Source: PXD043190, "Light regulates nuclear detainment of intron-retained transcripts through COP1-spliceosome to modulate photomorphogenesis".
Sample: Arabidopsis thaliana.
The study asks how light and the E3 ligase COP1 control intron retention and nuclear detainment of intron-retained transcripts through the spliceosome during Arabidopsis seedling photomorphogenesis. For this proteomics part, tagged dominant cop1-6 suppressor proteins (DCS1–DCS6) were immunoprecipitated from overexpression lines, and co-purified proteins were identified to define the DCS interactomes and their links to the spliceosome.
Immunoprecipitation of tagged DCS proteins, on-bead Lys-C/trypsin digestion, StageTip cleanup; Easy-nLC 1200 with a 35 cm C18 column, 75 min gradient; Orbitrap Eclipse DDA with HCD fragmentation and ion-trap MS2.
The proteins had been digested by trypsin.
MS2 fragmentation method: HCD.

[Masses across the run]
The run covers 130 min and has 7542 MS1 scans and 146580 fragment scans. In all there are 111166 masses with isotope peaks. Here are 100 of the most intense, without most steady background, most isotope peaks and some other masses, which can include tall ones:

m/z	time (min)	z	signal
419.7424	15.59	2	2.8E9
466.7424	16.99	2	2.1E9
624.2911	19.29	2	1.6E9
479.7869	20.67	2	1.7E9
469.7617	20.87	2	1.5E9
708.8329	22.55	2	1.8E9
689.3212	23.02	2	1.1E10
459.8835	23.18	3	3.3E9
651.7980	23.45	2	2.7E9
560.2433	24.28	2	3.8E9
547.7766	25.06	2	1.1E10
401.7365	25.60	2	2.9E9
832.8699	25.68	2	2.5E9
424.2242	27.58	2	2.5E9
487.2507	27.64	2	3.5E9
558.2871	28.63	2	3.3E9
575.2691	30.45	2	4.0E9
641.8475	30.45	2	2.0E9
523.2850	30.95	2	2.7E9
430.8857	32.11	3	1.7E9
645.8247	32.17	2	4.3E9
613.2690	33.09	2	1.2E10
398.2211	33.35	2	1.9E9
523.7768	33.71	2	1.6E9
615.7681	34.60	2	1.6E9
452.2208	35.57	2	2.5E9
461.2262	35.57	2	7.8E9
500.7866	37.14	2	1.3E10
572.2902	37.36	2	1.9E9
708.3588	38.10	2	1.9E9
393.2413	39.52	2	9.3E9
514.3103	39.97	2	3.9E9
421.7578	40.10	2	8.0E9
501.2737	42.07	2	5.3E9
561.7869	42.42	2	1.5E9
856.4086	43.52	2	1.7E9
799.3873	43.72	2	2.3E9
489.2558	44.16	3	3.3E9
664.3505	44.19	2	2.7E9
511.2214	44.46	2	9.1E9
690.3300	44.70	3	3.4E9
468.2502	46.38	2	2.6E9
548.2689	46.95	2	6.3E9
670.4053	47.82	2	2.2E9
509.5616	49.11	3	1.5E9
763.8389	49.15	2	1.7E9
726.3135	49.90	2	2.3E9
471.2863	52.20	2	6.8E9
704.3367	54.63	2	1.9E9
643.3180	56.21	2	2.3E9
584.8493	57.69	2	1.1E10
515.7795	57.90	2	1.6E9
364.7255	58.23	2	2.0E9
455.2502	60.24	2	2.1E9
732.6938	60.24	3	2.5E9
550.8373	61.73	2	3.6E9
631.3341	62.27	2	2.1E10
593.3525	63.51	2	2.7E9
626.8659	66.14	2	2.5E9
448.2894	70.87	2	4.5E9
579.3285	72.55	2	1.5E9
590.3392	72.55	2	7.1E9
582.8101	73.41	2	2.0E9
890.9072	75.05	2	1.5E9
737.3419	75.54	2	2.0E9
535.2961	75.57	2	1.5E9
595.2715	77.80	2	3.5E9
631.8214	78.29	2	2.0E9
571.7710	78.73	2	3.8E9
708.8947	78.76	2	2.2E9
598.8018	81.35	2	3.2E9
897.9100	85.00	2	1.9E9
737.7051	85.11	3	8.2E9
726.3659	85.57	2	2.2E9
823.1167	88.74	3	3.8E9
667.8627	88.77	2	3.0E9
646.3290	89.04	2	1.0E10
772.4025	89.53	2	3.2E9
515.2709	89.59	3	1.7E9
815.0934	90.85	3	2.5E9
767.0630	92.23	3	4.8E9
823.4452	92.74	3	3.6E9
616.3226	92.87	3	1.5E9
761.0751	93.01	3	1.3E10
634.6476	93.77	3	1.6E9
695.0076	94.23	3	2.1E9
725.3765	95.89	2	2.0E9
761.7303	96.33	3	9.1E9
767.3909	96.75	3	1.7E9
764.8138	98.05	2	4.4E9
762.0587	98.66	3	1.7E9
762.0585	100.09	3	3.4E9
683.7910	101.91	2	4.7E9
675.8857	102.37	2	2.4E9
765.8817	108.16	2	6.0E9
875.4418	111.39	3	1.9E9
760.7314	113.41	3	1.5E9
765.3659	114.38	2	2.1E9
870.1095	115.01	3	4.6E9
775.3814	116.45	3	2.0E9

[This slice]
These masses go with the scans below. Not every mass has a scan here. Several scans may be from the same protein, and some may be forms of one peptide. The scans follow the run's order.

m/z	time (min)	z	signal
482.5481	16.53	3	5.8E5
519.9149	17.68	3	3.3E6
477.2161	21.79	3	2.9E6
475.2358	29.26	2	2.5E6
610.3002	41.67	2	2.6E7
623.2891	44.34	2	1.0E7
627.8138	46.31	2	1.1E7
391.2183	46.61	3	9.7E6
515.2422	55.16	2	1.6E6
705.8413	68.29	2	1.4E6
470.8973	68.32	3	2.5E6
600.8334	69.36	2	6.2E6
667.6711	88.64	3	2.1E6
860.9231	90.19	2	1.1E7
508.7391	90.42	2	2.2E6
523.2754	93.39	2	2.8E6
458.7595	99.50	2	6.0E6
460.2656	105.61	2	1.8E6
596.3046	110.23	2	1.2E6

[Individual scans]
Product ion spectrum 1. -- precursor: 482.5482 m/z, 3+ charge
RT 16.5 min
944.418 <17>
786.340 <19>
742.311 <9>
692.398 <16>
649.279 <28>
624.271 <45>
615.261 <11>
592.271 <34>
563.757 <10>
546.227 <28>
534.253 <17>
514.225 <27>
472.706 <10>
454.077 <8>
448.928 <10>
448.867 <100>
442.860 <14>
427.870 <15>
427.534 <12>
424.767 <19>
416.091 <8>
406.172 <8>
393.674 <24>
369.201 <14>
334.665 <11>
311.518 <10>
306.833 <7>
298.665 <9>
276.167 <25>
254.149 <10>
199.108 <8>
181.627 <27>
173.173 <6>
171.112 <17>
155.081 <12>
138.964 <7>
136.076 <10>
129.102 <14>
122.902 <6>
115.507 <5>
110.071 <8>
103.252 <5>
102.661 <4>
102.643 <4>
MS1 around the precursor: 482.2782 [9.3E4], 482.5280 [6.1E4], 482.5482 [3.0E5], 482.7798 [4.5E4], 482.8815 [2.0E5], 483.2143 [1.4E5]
Suggested sequence: TPGVM[Oxidation]GTHDEETR - 99%
Protein: Phospholipase D delta (PLDDELTA, Q9C5Y0)
Fragment matches:
mz,ion
110.071,imm(H)
171.112,a_2
199.108,b_2
254.149,PGV internal
276.167,y_2
393.674,y_6++
448.867,y_12+++
472.706,y_8++
514.225,y_9-CH4SO++
534.253,y_4
546.227,y_9++
592.271,y_11-CH4SO++
615.261,y_11-H2O++
624.271,y_11++
649.279,y_5
786.340,y_6
944.418,y_8

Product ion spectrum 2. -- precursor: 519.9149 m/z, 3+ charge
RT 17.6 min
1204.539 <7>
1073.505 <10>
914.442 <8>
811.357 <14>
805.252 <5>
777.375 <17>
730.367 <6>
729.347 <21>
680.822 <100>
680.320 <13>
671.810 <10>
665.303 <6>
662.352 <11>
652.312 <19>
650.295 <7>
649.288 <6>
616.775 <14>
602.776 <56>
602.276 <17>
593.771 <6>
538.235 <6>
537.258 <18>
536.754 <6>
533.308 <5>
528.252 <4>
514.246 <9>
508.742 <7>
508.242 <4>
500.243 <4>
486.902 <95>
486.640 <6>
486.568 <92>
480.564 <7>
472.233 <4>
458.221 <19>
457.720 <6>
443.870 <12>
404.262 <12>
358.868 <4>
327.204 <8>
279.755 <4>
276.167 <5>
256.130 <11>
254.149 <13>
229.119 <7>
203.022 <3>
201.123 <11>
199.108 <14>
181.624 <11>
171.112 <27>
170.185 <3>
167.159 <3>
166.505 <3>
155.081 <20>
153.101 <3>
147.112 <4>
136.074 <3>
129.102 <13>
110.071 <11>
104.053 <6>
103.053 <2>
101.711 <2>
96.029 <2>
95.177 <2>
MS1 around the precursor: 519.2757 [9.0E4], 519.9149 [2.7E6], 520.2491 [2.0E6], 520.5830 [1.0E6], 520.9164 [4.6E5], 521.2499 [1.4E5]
Against scan 1, the neutral mass is about 112.10 Da heavier. Recurring here: scan 1's b_2. Shifted by that mass, divided by the ion's charge: that scan's y_9++ to 602.276 (y_10++ here), y_11++ to 680.320 (y_12++ here).
Suggested sequence: TPGVMGTHDEETRK - 99%
Protein: Phospholipase D delta (PLDDELTA, Q9C5Y0)
Fragment matches:
mz,ion
104.053,imm(M)
110.071,imm(H)
129.102,y_1-H2O
147.112,y_1
171.112,a_2
199.108,b_2
254.149,PGV internal
256.130,b_3
404.262,y_3
457.720,y_7++
508.242,y_8++
514.246,p-NH3+++
533.308,y_4
536.754,y_9++
602.276,y_10++
662.352,y_5
671.810,y_12-NH3++
680.320,y_12++
777.375,y_6
914.442,y_7

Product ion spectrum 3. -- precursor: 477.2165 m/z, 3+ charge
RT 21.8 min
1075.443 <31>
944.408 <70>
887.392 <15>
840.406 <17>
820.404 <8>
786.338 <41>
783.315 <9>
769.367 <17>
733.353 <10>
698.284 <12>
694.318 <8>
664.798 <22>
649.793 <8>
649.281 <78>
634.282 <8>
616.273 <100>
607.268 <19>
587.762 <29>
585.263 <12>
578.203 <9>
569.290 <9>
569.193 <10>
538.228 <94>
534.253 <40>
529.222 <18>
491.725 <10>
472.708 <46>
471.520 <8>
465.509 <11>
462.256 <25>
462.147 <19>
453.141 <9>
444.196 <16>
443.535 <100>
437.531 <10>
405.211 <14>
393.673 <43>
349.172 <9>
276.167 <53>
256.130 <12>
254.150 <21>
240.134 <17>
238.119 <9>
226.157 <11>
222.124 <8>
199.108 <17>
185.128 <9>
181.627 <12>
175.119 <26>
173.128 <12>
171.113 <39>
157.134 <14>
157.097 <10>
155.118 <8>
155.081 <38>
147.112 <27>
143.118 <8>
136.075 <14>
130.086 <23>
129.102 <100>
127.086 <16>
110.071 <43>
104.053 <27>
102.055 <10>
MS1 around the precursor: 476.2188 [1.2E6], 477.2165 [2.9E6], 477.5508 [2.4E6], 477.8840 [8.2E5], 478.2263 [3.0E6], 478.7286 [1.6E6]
Relative to scan 1, the neutral mass is about 16.00 Da lighter. Recurring here: scan 1's b_2, y_2, y_4, y_5, y_6, y_6++, y_8 and y_8++. Shifted by that mass, divided by the ion's charge: scan 1's y_9++ to 538.228, y_11++ to 616.273, y_12+++ to 443.535.
Suggested sequence: TPGVMGTHDEETR - 99%
Protein: Phospholipase D delta (PLDDELTA, Q9C5Y0)
Fragment matches:
mz,ion
102.055,imm(E)
104.053,imm(M)
110.071,imm(H)
127.086,PG-CO internal
129.102,GV-CO internal
155.081,PG internal
157.097,GV internal
171.113,a_2
175.119,y_1
199.108,b_2
238.119,b_3-H2O
254.150,PGV internal
256.130,b_3
276.167,y_2
393.673,y_6++
405.211,y_3
443.535,y_12+++
444.196,y_7++
472.708,y_8++
529.222,y_9-H2O++
534.253,y_4
538.228,y_9++
587.762,y_10++
607.268,y_11-H2O++
616.273,y_11++
649.281,y_5
664.798,y_12++
786.338,y_6
887.392,y_7
944.408,y_8
1075.443,y_9

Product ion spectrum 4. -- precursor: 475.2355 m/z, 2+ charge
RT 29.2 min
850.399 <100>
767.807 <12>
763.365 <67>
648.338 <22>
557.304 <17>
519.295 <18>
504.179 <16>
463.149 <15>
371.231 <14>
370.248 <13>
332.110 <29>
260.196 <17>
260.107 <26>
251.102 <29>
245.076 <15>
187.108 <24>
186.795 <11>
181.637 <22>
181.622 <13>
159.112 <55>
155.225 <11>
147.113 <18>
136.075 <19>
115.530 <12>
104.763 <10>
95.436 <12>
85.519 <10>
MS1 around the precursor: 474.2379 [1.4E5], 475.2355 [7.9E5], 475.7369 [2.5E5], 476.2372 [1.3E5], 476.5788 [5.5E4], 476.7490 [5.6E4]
Suggested sequence: VSDEMQLK - 99%
Protein: Dem-like protein (At4g33400, Q9SZB7)
Fragment matches:
mz,ion
147.113,y_1
159.112,a_2
187.108,b_2
245.076,DE internal
260.107,MQ internal
260.196,y_2
332.110,SDE internal
370.248,y_3-H2O
371.231,y_3-NH3
463.149,SDEM internal
504.179,DEMQ internal
519.295,y_4
648.338,y_5
763.365,y_6
850.399,y_7

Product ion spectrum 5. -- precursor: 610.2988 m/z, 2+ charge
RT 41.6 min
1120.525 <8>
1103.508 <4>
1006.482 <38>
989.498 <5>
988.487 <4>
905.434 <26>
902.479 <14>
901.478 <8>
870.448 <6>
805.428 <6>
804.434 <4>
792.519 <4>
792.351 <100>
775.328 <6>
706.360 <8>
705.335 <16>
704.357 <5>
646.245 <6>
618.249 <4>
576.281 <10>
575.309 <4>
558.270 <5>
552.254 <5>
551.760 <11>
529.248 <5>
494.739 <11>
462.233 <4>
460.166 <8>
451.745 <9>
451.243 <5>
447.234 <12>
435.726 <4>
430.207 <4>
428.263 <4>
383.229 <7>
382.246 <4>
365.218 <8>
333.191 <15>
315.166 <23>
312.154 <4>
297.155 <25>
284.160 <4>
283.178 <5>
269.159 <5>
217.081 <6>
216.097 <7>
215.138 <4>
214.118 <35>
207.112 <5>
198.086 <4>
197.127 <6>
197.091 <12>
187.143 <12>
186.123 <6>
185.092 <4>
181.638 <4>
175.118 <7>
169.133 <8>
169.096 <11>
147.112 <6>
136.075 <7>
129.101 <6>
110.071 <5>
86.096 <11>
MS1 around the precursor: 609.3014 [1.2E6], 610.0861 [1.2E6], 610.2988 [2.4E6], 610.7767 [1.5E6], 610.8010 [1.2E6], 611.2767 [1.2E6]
Suggested sequence: VNTISEENWK - 99%
Protein: Phospholipase D delta (PLDDELTA, Q9C5Y0)
Fragment matches:
mz,ion
86.096,imm(L/I)
129.101,y_1-H2O
147.112,y_1
186.123,a_2
187.143,TI-CO internal
197.091,b_2-NH3
197.127,TI-H2O internal
198.086,NT-H2O internal
214.118,b_2
215.138,TI internal
216.097,NT internal
217.081,SE internal
297.155,b_3-H2O
315.166,b_3
333.191,y_2
430.207,y_3-NH3
447.234,y_3
460.166,SEEN internal
494.739,y_8-H2O++
551.760,y_9-H2O++
552.254,y_9-NH3++
558.270,y_4-H2O
576.281,y_4
775.328,y_6-NH3
792.351,y_6
905.434,y_7
1006.482,y_8
1120.525,y_9

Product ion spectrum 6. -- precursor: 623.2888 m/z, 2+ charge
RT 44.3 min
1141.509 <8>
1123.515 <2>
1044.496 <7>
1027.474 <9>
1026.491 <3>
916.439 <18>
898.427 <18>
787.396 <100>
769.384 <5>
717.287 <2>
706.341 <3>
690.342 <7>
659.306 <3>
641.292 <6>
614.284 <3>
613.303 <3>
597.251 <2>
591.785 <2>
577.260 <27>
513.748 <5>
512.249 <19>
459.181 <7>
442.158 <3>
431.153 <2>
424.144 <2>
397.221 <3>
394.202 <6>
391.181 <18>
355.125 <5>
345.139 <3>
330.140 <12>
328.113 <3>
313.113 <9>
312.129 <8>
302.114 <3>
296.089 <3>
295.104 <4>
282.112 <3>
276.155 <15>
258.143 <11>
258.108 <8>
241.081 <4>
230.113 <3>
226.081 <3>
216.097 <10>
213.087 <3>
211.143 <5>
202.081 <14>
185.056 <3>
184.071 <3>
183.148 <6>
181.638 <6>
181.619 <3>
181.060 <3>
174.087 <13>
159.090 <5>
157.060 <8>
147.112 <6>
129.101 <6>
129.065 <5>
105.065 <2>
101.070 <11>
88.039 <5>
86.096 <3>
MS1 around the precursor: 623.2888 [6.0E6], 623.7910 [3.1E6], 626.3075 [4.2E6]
Suggested sequence: NSQEPLWDEK - 99%
Protein: Phospholipase D delta (PLDDELTA, Q9C5Y0)
Fragment matches:
mz,ion
86.096,imm(L/I)
88.039,imm(D)
101.070,imm(Q)
129.101,y_1-H2O
147.112,y_1
159.090,imm(W)
174.087,a_2
183.148,PL-CO internal
184.071,b_2-H2O
185.056,b_2-NH3
202.081,b_2
211.143,PL internal
216.097,SQ internal
230.113,QE-CO internal
258.108,QE internal
258.143,y_2-H2O
276.155,y_2
302.114,WD internal
312.129,b_3-H2O
313.113,b_3-NH3
330.140,b_3
345.139,SQE internal
391.181,y_3
394.202,y_6++
397.221,PLW internal
431.153,WDE internal
442.158,b_4-NH3
459.181,b_4
512.249,PLWD internal
513.748,y_8-H2O++
577.260,y_4
614.284,p-H2O++
641.292,PLWDE internal
690.342,y_5
769.384,y_6-H2O
787.396,y_6
898.427,y_7-H2O
916.439,y_7
1026.491,y_8-H2O
1027.474,y_8-NH3
1044.496,y_8

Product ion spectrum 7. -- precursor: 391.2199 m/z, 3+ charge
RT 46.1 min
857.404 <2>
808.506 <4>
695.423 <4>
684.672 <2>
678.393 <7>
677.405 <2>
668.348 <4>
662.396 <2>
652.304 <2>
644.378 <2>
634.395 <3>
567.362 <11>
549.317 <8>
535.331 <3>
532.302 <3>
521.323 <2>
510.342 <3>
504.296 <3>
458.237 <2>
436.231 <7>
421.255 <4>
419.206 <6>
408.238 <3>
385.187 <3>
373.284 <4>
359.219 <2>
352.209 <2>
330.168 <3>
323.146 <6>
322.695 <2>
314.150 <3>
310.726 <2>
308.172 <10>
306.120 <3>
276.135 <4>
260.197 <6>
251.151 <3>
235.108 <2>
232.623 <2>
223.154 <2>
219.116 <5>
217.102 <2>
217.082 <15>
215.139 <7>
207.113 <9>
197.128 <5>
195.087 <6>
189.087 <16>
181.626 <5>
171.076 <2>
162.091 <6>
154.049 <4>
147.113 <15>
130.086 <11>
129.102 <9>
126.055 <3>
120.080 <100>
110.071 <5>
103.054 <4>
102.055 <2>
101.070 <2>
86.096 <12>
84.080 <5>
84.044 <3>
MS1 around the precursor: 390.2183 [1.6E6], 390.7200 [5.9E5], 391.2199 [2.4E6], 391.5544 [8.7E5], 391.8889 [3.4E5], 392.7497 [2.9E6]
Suggested sequence: FSELQGHLIK - 99%
Protein: Phospholipase D delta (PLDDELTA, Q9C5Y0)
Fragment matches:
mz,ion
84.044,imm(E-H2O)
84.080,imm(K-NH3)
86.096,imm(L/I)
101.070,imm(Q)
102.055,imm(E)
110.071,imm(H)
120.080,imm(F)
129.102,y_1-H2O
130.086,y_1-NH3
147.113,y_1
189.087,SE-CO internal
195.087,GH internal
207.113,a_2
217.082,SE internal
223.154,HL-CO internal
235.108,b_2
251.151,HL internal
260.197,y_2
308.172,GHL internal
323.146,QGH internal
330.168,SEL internal
373.284,y_3
421.255,GHLI internal
436.231,LQGH internal
510.342,y_4
567.362,y_5
678.393,y_6-NH3
695.423,y_6
808.506,y_7

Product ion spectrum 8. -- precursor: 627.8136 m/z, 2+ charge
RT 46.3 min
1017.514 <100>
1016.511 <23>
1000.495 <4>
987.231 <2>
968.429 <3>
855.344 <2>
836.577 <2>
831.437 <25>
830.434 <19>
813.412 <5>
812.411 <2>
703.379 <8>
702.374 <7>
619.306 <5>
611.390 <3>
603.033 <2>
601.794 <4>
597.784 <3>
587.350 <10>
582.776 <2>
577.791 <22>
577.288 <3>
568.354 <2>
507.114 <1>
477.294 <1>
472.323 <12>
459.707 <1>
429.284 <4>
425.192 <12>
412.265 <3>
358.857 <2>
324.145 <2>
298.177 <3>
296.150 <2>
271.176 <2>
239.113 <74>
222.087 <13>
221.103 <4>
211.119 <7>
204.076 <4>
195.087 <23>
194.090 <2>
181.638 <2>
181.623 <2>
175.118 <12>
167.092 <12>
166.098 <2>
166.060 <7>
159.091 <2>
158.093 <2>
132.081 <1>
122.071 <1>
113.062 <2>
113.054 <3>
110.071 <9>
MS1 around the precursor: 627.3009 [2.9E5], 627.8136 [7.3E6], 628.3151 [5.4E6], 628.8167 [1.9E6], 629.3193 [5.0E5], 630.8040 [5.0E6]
Suggested sequence: THWQDDALIR - 99%
Protein: Phospholipase D delta (PLDDELTA, Q9C5Y0)
Fragment matches:
mz,ion
110.071,imm(H)
158.093,y_1-NH3
159.091,imm(W)
175.118,y_1
211.119,a_2
221.103,b_2-H2O
239.113,b_2
271.176,y_2-NH3
296.150,HW-CO internal
324.145,HW internal
425.192,b_3
472.323,y_4
577.288,y_9++
587.350,y_5
702.374,y_6
813.412,y_7-NH3
830.434,y_7
1016.511,y_8

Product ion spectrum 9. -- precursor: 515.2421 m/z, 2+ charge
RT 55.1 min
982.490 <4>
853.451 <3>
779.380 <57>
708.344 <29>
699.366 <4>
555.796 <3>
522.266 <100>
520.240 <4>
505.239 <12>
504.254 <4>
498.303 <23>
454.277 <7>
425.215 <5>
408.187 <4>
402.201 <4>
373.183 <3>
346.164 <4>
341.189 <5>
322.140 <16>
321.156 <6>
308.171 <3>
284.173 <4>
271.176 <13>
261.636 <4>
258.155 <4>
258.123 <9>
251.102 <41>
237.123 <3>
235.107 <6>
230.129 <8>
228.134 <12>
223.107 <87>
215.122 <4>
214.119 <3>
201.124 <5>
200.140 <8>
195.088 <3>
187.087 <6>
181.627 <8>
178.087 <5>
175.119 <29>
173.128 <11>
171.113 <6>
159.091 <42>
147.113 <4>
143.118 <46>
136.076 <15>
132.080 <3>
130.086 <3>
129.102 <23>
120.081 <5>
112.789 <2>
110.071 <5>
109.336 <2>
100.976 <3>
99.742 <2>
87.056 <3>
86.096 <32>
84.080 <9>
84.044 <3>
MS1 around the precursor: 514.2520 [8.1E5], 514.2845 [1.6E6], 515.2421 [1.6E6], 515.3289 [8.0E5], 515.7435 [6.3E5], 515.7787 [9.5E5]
Suggested sequence: SYAWPSYR - 99%
Protein: Phospholipase D delta (PLDDELTA, Q9C5Y0)
Fragment matches:
mz,ion
136.076,imm(Y)
159.091,imm(W)
175.119,y_1
223.107,a_2
230.129,AW-CO internal
235.107,YA internal
251.102,b_2
258.123,AW internal
261.636,y_4++
321.156,y_2-NH3
322.140,b_3
346.164,y_5-NH3++
408.187,y_3-NH3
425.215,y_3
504.254,y_4-H2O
505.239,y_4-NH3
522.266,y_4
708.344,y_5
779.380,y_6

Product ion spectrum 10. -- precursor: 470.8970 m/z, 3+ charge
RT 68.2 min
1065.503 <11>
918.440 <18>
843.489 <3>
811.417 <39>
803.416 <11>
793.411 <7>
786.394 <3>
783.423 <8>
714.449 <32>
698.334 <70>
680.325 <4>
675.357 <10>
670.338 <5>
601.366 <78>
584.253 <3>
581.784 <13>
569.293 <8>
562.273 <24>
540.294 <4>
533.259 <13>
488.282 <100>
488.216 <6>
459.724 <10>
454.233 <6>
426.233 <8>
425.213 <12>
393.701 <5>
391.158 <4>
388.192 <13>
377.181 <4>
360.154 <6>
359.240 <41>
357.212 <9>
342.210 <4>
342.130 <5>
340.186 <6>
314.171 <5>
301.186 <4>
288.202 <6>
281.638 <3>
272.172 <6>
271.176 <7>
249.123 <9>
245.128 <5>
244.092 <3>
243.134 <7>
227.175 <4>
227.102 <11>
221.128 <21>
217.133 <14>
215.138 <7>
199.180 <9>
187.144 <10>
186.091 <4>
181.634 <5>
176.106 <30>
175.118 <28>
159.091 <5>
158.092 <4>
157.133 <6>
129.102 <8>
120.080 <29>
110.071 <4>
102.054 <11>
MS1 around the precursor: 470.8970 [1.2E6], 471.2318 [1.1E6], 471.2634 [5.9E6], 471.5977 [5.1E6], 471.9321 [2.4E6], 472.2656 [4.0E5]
Suggested sequence: FTPFDQIHSYR - 99%
Protein: Phospholipase D delta (PLDDELTA, Q9C5Y0)
Fragment matches:
mz,ion
110.071,imm(H)
120.080,imm(F)
158.092,y_1-NH3
175.118,y_1
221.128,a_2
249.123,b_2
281.638,y_4++
360.154,PFD internal
388.192,y_9+++
391.158,FDQ internal
393.701,y_6-NH3++
425.213,y_3
459.724,y_7++
488.216,PFDQ internal
533.259,y_8++
562.273,y_4
581.784,y_9++
675.357,y_5
786.394,y_6-NH3
803.416,y_6
918.440,y_7
1065.503,y_8
Apparently also in the isolation window: KVEDPELLEAIR (3+), giving y_2 288.202, b_3 357.212, y_3 359.240, y_4 488.282, b_5 569.293, y_5 601.366, b_6 698.334, y_6 714.449, b_7 811.417, y_7 843.489

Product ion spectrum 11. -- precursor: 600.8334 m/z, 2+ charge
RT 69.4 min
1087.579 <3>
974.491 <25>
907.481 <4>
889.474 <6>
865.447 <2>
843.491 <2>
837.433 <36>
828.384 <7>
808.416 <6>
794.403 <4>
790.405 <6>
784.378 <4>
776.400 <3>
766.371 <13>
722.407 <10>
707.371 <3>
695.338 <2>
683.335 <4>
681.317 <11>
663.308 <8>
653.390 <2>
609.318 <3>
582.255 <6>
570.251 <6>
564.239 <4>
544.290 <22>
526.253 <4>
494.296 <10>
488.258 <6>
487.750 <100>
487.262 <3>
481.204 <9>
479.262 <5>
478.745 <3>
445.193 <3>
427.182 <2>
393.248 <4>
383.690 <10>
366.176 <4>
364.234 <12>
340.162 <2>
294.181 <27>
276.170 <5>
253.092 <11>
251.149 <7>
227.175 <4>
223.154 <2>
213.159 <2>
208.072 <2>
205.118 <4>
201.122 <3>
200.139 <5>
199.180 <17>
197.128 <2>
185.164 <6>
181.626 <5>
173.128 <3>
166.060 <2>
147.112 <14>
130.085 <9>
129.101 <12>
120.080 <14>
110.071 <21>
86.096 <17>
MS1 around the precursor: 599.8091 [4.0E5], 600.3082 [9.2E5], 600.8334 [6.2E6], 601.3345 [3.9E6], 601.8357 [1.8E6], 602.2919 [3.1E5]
Suggested sequence: ILHDLDTVFK - 99%
Protein: Phospholipase D delta (PLDDELTA, Q9C5Y0)
Fragment matches:
mz,ion
86.096,imm(L/I)
110.071,imm(H)
120.080,imm(F)
129.101,y_1-H2O
130.085,y_1-NH3
147.112,y_1
173.128,TV-CO internal
199.180,a_2
201.122,TV internal
223.154,LH-CO internal
227.175,b_2
251.149,LH internal
253.092,HD internal
276.170,y_2-H2O
294.181,y_2
364.234,b_3
366.176,LHD internal
393.248,y_3
445.193,DLDT internal
478.745,y_8-H2O++
479.262,b_4
481.204,HDLD internal
487.750,y_8++
494.296,y_4
544.290,y_9++
609.318,y_5
707.371,b_6
722.407,y_6
790.405,b_7-H2O
808.416,b_7
837.433,y_7
889.474,b_8-H2O
907.481,b_8
974.491,y_8
1087.579,y_9

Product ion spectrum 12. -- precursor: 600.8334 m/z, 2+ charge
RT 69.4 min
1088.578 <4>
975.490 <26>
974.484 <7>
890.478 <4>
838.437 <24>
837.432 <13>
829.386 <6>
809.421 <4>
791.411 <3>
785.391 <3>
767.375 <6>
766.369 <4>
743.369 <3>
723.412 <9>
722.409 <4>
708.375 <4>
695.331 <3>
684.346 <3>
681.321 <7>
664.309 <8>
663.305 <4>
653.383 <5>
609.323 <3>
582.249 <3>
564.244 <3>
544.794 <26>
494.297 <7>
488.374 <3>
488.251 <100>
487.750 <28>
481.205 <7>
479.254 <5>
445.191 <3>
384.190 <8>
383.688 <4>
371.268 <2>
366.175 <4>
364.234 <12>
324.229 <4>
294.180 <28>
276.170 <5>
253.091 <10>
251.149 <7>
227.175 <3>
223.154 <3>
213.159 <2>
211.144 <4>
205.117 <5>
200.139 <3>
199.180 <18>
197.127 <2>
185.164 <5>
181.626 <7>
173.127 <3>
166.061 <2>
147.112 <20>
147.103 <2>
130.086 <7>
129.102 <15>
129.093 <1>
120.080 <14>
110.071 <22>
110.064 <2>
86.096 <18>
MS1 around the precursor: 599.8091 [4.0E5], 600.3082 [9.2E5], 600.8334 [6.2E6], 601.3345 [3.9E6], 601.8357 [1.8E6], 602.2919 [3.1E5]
The same precursor as scan 11 and at about the same time. Shared peaks include that scan's y_1, y_2, y_4, y_5, y_6, y_7, y_8 and y_8++.
Suggested sequence: ILHDLDTVFK - 99%
Protein: Phospholipase D delta (PLDDELTA, Q9C5Y0)
Fragment matches:
mz,ion
86.096,imm(L/I)
110.071,imm(H)
120.080,imm(F)
129.102,y_1-H2O
130.086,y_1-NH3
147.112,y_1
199.180,a_2
227.175,b_2
276.170,y_2-H2O
294.180,y_2
364.234,b_3
366.175,LHD internal
445.191,DLDT internal
479.254,b_4
481.205,HDLD internal
487.750,y_8++
494.297,y_4
609.323,y_5
722.409,y_6
837.432,y_7
974.484,y_8

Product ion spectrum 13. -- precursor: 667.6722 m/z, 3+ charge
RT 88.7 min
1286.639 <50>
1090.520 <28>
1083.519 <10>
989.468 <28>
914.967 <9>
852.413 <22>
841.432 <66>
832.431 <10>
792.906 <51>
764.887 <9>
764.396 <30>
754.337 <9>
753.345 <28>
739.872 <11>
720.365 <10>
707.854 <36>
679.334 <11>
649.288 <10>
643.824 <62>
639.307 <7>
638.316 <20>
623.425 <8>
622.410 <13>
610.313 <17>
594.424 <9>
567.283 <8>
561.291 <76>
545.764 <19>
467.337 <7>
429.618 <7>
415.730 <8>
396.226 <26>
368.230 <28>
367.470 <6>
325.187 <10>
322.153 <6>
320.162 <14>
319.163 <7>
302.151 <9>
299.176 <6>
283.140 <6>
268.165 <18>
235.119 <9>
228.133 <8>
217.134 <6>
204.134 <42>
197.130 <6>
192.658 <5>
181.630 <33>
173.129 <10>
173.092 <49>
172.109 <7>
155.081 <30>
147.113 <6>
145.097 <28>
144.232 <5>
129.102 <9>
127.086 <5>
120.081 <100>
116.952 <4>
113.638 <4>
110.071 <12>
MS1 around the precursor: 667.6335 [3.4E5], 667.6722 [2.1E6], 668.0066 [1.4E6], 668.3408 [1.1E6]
Suggested sequence: TAFPGLGAPVTHVDATFDGK - 99%
Protein: Dem-like protein (At4g33400, Q9SZB7)
Fragment matches:
mz,ion
110.071,imm(H)
120.081,imm(F)
129.102,y_1-H2O
145.097,a_2
147.113,y_1
155.081,b_2-H2O
173.092,b_2
197.130,PV internal
204.134,y_2
228.133,GLG internal
268.165,PGL internal
302.151,b_3-H2O
319.163,y_3
320.162,b_3
325.187,PGLG internal
396.226,PGLGA internal
545.764,y_10++
561.291,y_17+++
567.283,y_5
610.313,y_18+++
638.316,y_6
643.824,y_12++
707.854,y_14++
753.345,y_7
764.396,y_15++
792.906,y_16++
832.431,y_17-H2O++
841.432,y_17++
852.413,y_8
914.967,y_18++
989.468,y_9
1090.520,y_10
1286.639,y_12

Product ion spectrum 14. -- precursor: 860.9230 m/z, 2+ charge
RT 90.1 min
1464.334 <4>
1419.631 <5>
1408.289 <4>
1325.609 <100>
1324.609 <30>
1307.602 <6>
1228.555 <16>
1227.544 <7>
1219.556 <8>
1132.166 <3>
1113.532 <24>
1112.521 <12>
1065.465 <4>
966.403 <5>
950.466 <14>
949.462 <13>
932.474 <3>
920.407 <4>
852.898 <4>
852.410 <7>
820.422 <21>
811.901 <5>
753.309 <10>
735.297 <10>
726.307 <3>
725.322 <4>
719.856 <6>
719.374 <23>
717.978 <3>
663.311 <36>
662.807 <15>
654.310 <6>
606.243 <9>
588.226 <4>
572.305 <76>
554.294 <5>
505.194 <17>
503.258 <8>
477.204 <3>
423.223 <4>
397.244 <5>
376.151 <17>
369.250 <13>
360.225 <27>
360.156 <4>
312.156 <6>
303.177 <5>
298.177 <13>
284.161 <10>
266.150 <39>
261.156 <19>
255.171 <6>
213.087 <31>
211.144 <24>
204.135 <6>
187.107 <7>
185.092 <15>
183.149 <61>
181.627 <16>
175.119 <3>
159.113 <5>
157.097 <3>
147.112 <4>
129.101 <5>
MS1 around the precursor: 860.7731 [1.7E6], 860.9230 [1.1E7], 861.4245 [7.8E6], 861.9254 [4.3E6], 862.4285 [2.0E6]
Suggested sequence: VSPLPDYETFPDVGGK - 99%
Protein: Phospholipase D delta (PLDDELTA, Q9C5Y0)
Fragment matches:
mz,ion
129.101,y_1-H2O
147.112,y_1
159.113,a_2
187.107,b_2
204.135,y_2
261.156,y_3
266.150,b_3-H2O
284.161,b_3
298.177,SPL internal
312.156,PDV internal
360.156,FPD internal
360.225,y_4
369.250,a_4
376.151,PDY internal
397.244,b_4
423.223,PLPD internal
505.194,PDYE internal
554.294,y_6-H2O
572.305,y_6
606.243,PDYET internal
662.807,y_12++
719.374,y_7
753.309,PDYETF internal
820.422,y_8
852.410,p-NH3++
949.462,y_9
950.466,y_9 M+1
1112.521,y_10
1227.544,y_11
1324.609,y_12

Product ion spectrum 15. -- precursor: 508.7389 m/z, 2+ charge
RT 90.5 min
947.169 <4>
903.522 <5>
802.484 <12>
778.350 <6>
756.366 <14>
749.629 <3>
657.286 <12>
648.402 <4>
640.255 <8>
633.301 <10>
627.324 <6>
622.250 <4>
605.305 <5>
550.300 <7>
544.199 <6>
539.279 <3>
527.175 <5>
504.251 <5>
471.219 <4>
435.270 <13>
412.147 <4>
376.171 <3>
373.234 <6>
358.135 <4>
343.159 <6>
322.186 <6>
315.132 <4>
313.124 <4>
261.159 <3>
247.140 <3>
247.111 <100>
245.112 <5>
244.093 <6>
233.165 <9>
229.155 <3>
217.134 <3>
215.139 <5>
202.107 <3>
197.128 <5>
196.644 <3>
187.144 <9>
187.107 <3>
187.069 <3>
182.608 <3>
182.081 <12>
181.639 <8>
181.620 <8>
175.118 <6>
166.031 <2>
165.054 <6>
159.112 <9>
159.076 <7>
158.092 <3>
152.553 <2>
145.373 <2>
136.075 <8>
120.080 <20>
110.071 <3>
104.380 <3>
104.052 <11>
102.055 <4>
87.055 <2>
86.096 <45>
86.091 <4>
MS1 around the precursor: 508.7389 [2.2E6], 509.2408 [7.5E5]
Suggested sequence: DAGADNLIPM - 99%
Protein: Phospholipase D delta (PLDDELTA, Q9C5Y0)
Fragment matches:
mz,ion
86.096,imm(L/I)
87.055,imm(N)
104.052,imm(M)
159.076,a_2
187.069,b_2
244.093,b_3
247.111,y_2
315.132,b_4
343.159,DNL internal
358.135,GADN internal
412.147,b_5-H2O
527.175,b_6-NH3
544.199,b_6
640.255,b_7-NH3
657.286,b_7
756.366,y_7-NH3

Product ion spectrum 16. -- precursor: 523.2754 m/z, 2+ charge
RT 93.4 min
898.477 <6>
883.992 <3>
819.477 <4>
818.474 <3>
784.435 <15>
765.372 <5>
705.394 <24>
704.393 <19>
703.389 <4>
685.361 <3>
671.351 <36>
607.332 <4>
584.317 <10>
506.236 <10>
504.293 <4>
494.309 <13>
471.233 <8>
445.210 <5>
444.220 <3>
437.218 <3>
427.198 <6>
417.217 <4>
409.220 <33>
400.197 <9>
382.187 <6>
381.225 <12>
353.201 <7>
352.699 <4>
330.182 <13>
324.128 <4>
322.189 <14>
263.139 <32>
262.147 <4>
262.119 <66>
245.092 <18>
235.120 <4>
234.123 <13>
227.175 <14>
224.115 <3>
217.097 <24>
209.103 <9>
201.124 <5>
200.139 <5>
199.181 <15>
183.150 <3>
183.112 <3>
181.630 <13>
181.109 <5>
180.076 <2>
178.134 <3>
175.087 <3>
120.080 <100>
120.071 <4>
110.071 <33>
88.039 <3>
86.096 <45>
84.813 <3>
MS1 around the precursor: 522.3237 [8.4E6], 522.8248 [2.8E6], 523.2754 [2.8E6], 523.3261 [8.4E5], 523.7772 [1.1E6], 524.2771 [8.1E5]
Suggested sequence: FNISIAHPF - 99%
Protein: Phospholipase D delta (PLDDELTA, Q9C5Y0)
Fragment matches:
mz,ion
86.096,imm(L/I)
110.071,imm(H)
120.080,imm(F)
181.109,AH-CO internal
183.112,IS-H2O internal
201.124,IS internal
209.103,AH internal
234.123,a_2
235.120,HP internal
245.092,b_2-NH3
262.119,b_2
263.139,y_2
322.189,IAH internal
382.187,y_3-H2O
400.197,y_3
409.220,SIAH internal
444.220,b_4-H2O
445.210,b_4-NH3
471.233,y_4
584.317,y_5
671.351,y_6
784.435,y_7
898.477,y_8

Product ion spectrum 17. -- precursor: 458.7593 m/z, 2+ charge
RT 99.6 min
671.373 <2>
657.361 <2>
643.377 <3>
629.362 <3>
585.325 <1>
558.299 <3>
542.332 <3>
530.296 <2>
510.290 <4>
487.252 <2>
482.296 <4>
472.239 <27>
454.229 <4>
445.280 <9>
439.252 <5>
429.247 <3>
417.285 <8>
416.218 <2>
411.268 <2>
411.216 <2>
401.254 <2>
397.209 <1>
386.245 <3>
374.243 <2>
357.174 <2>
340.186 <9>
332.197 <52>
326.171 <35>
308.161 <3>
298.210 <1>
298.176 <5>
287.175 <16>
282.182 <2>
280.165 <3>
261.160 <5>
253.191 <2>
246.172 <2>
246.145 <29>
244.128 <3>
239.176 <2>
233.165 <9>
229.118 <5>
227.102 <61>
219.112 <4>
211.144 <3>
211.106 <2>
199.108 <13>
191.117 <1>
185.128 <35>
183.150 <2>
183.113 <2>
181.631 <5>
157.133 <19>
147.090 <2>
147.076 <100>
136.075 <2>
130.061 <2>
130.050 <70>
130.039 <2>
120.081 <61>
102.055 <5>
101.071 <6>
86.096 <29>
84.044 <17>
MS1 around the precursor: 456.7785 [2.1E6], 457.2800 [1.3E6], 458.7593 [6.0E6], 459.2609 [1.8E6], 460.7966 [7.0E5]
Suggested sequence: FIALPENL - 95%
Protein: BTB-POZ and MATH domain 2 (BPM2, A0A1I9LQF8)
Fragment matches:
mz,ion
84.044,imm(E-H2O)
86.096,imm(L/I)
102.055,imm(E)
120.081,imm(F)
229.118,y_2-NH3
233.165,a_2
246.145,y_2
261.160,b_2
282.182,ALP internal
298.210,IAL internal
332.197,b_3
340.186,LPE internal
357.174,y_3-H2O
417.285,a_4
445.280,b_4
454.229,y_4-H2O
472.239,y_4
542.332,b_5
585.325,y_5
643.377,a_6
671.373,b_6

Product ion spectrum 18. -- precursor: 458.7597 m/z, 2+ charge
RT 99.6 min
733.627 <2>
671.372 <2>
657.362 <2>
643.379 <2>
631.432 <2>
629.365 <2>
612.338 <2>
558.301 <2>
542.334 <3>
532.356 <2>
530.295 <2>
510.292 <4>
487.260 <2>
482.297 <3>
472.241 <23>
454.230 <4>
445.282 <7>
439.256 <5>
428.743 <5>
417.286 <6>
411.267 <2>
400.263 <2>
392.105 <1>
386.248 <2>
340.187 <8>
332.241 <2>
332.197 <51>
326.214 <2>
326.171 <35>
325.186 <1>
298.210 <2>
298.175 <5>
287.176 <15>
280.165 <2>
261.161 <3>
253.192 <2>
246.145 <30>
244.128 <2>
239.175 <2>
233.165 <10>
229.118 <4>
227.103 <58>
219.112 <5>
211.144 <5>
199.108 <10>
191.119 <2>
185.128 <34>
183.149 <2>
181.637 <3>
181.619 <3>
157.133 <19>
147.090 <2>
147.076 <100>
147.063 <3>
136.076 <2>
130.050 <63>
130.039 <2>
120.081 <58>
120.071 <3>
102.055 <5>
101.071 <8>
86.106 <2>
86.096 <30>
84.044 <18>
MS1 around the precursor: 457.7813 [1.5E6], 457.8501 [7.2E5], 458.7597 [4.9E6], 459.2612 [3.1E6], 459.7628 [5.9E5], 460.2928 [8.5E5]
Same precursor as scan 17 and at about the same time. Shared peaks include scan 17's b_2, b_3, b_4, b_5, b_6, y_2 and y_4.
Suggested sequence: FIALPENL - 95%
Protein: BTB-POZ and MATH domain 2 (BPM2, A0A1I9LQF8)
Fragment matches:
mz,ion
84.044,imm(E-H2O)
86.096,imm(L/I)
102.055,imm(E)
120.081,imm(F)
229.118,y_2-NH3
233.165,a_2
246.145,y_2
261.161,b_2
298.210,IAL internal
332.197,b_3
340.187,LPE internal
417.286,a_4
445.282,b_4
454.230,y_4-H2O
472.241,y_4
542.334,b_5
643.379,a_6
671.372,b_6

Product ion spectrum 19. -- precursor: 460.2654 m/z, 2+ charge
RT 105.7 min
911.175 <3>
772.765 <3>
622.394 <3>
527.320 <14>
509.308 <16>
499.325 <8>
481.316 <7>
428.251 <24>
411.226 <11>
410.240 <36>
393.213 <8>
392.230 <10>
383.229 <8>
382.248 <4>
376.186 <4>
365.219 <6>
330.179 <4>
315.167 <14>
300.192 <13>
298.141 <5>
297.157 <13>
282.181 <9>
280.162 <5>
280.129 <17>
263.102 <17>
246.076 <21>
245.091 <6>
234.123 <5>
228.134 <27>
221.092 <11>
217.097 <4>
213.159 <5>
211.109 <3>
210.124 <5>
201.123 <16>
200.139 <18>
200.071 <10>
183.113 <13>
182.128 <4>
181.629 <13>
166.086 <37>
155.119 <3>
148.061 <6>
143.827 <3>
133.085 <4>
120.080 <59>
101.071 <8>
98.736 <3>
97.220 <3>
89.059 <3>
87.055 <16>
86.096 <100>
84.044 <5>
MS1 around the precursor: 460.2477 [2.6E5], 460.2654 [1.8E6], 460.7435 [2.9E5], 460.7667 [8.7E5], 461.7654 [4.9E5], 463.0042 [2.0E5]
Suggested sequence: VISLNLGGF - 99%
Protein: LRR receptor-like serine/threonine-protein kinase EFR (EFR, C0LGT6)
Fragment matches:
mz,ion
86.096,imm(L/I)
87.055,imm(N)
120.080,imm(F)
166.086,y_1
183.113,IS-H2O internal
200.139,LN-CO internal
201.123,IS internal
213.159,b_2
228.134,LN internal
280.129,y_3
282.181,b_3-H2O
297.157,SLN-H2O internal
300.192,b_3
315.167,SLN internal
393.213,y_4
428.251,ISLN internal
499.325,a_5
509.308,b_5-H2O
527.320,b_5
622.394,b_6-H2O

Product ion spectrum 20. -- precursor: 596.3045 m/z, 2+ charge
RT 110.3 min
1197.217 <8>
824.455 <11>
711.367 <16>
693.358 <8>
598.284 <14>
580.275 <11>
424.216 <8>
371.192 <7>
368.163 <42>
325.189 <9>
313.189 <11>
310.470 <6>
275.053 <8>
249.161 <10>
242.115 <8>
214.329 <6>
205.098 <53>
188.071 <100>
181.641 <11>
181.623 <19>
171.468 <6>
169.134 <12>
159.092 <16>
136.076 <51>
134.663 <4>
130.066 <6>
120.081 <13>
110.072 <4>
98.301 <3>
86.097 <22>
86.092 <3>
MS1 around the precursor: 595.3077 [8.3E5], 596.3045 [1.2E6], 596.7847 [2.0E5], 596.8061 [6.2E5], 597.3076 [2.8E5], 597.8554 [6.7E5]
Suggested sequence: SGPVQEILYW - 99%
Protein: Phospholipase D delta (PLDDELTA, Q9C5Y0)
Fragment matches:
mz,ion
86.097,imm(L/I)
136.076,imm(Y)
159.092,imm(W)
205.098,y_1
242.115,b_3
325.189,PVQ internal
368.163,y_2
371.192,QEI internal
580.275,b_6-H2O
598.284,b_6
693.358,b_7-H2O
711.367,b_7
824.455,b_8

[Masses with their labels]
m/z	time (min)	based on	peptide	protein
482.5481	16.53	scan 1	TPGVM[Oxidation]GTHDEETR	PLDDELTA
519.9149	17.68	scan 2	TPGVMGTHDEETRK	PLDDELTA
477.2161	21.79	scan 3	TPGVMGTHDEETR	PLDDELTA
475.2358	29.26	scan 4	VSDEMQLK	Dem-like protein (Q9SZB7)
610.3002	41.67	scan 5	VNTISEENWK	PLDDELTA
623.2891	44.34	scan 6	NSQEPLWDEK	PLDDELTA
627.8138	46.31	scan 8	THWQDDALIR	PLDDELTA
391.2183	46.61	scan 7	FSELQGHLIK	PLDDELTA
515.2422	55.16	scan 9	SYAWPSYR	PLDDELTA
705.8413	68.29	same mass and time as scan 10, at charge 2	FTPFDQIHSYR	PLDDELTA
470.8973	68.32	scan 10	FTPFDQIHSYR	PLDDELTA
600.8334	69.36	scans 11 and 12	ILHDLDTVFK	PLDDELTA
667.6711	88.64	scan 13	TAFPGLGAPVTHVDATFDGK	Dem-like protein (Q9SZB7)
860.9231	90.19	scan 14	VSPLPDYETFPDVGGK	PLDDELTA
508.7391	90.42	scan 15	DAGADNLIPM	PLDDELTA
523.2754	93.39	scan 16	FNISIAHPF	PLDDELTA
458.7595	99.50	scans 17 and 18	FIALPENL	BPM2
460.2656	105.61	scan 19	VISLNLGGF	EFR
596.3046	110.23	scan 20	SGPVQEILYW	PLDDELTA

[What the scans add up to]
- Scans 1, 2, 3, 5, 6, 7, 8, 9, 10, 11, 12, 14, 15, 16 and 20: 13 peptides of Phospholipase D delta (PLDDELTA, Q9C5Y0). These scans cover residues 98-116, 176-186, 314-327, 411-420, 479-488, 594-611, 643-652, 802-811, 818-827 and 838-853 of its 868 residues.
- Scans 4 and 13: 2 peptides of Dem-like protein (At4g33400, Q9SZB7). These scans cover residues 152-159 and 468-487 of its 645 residues.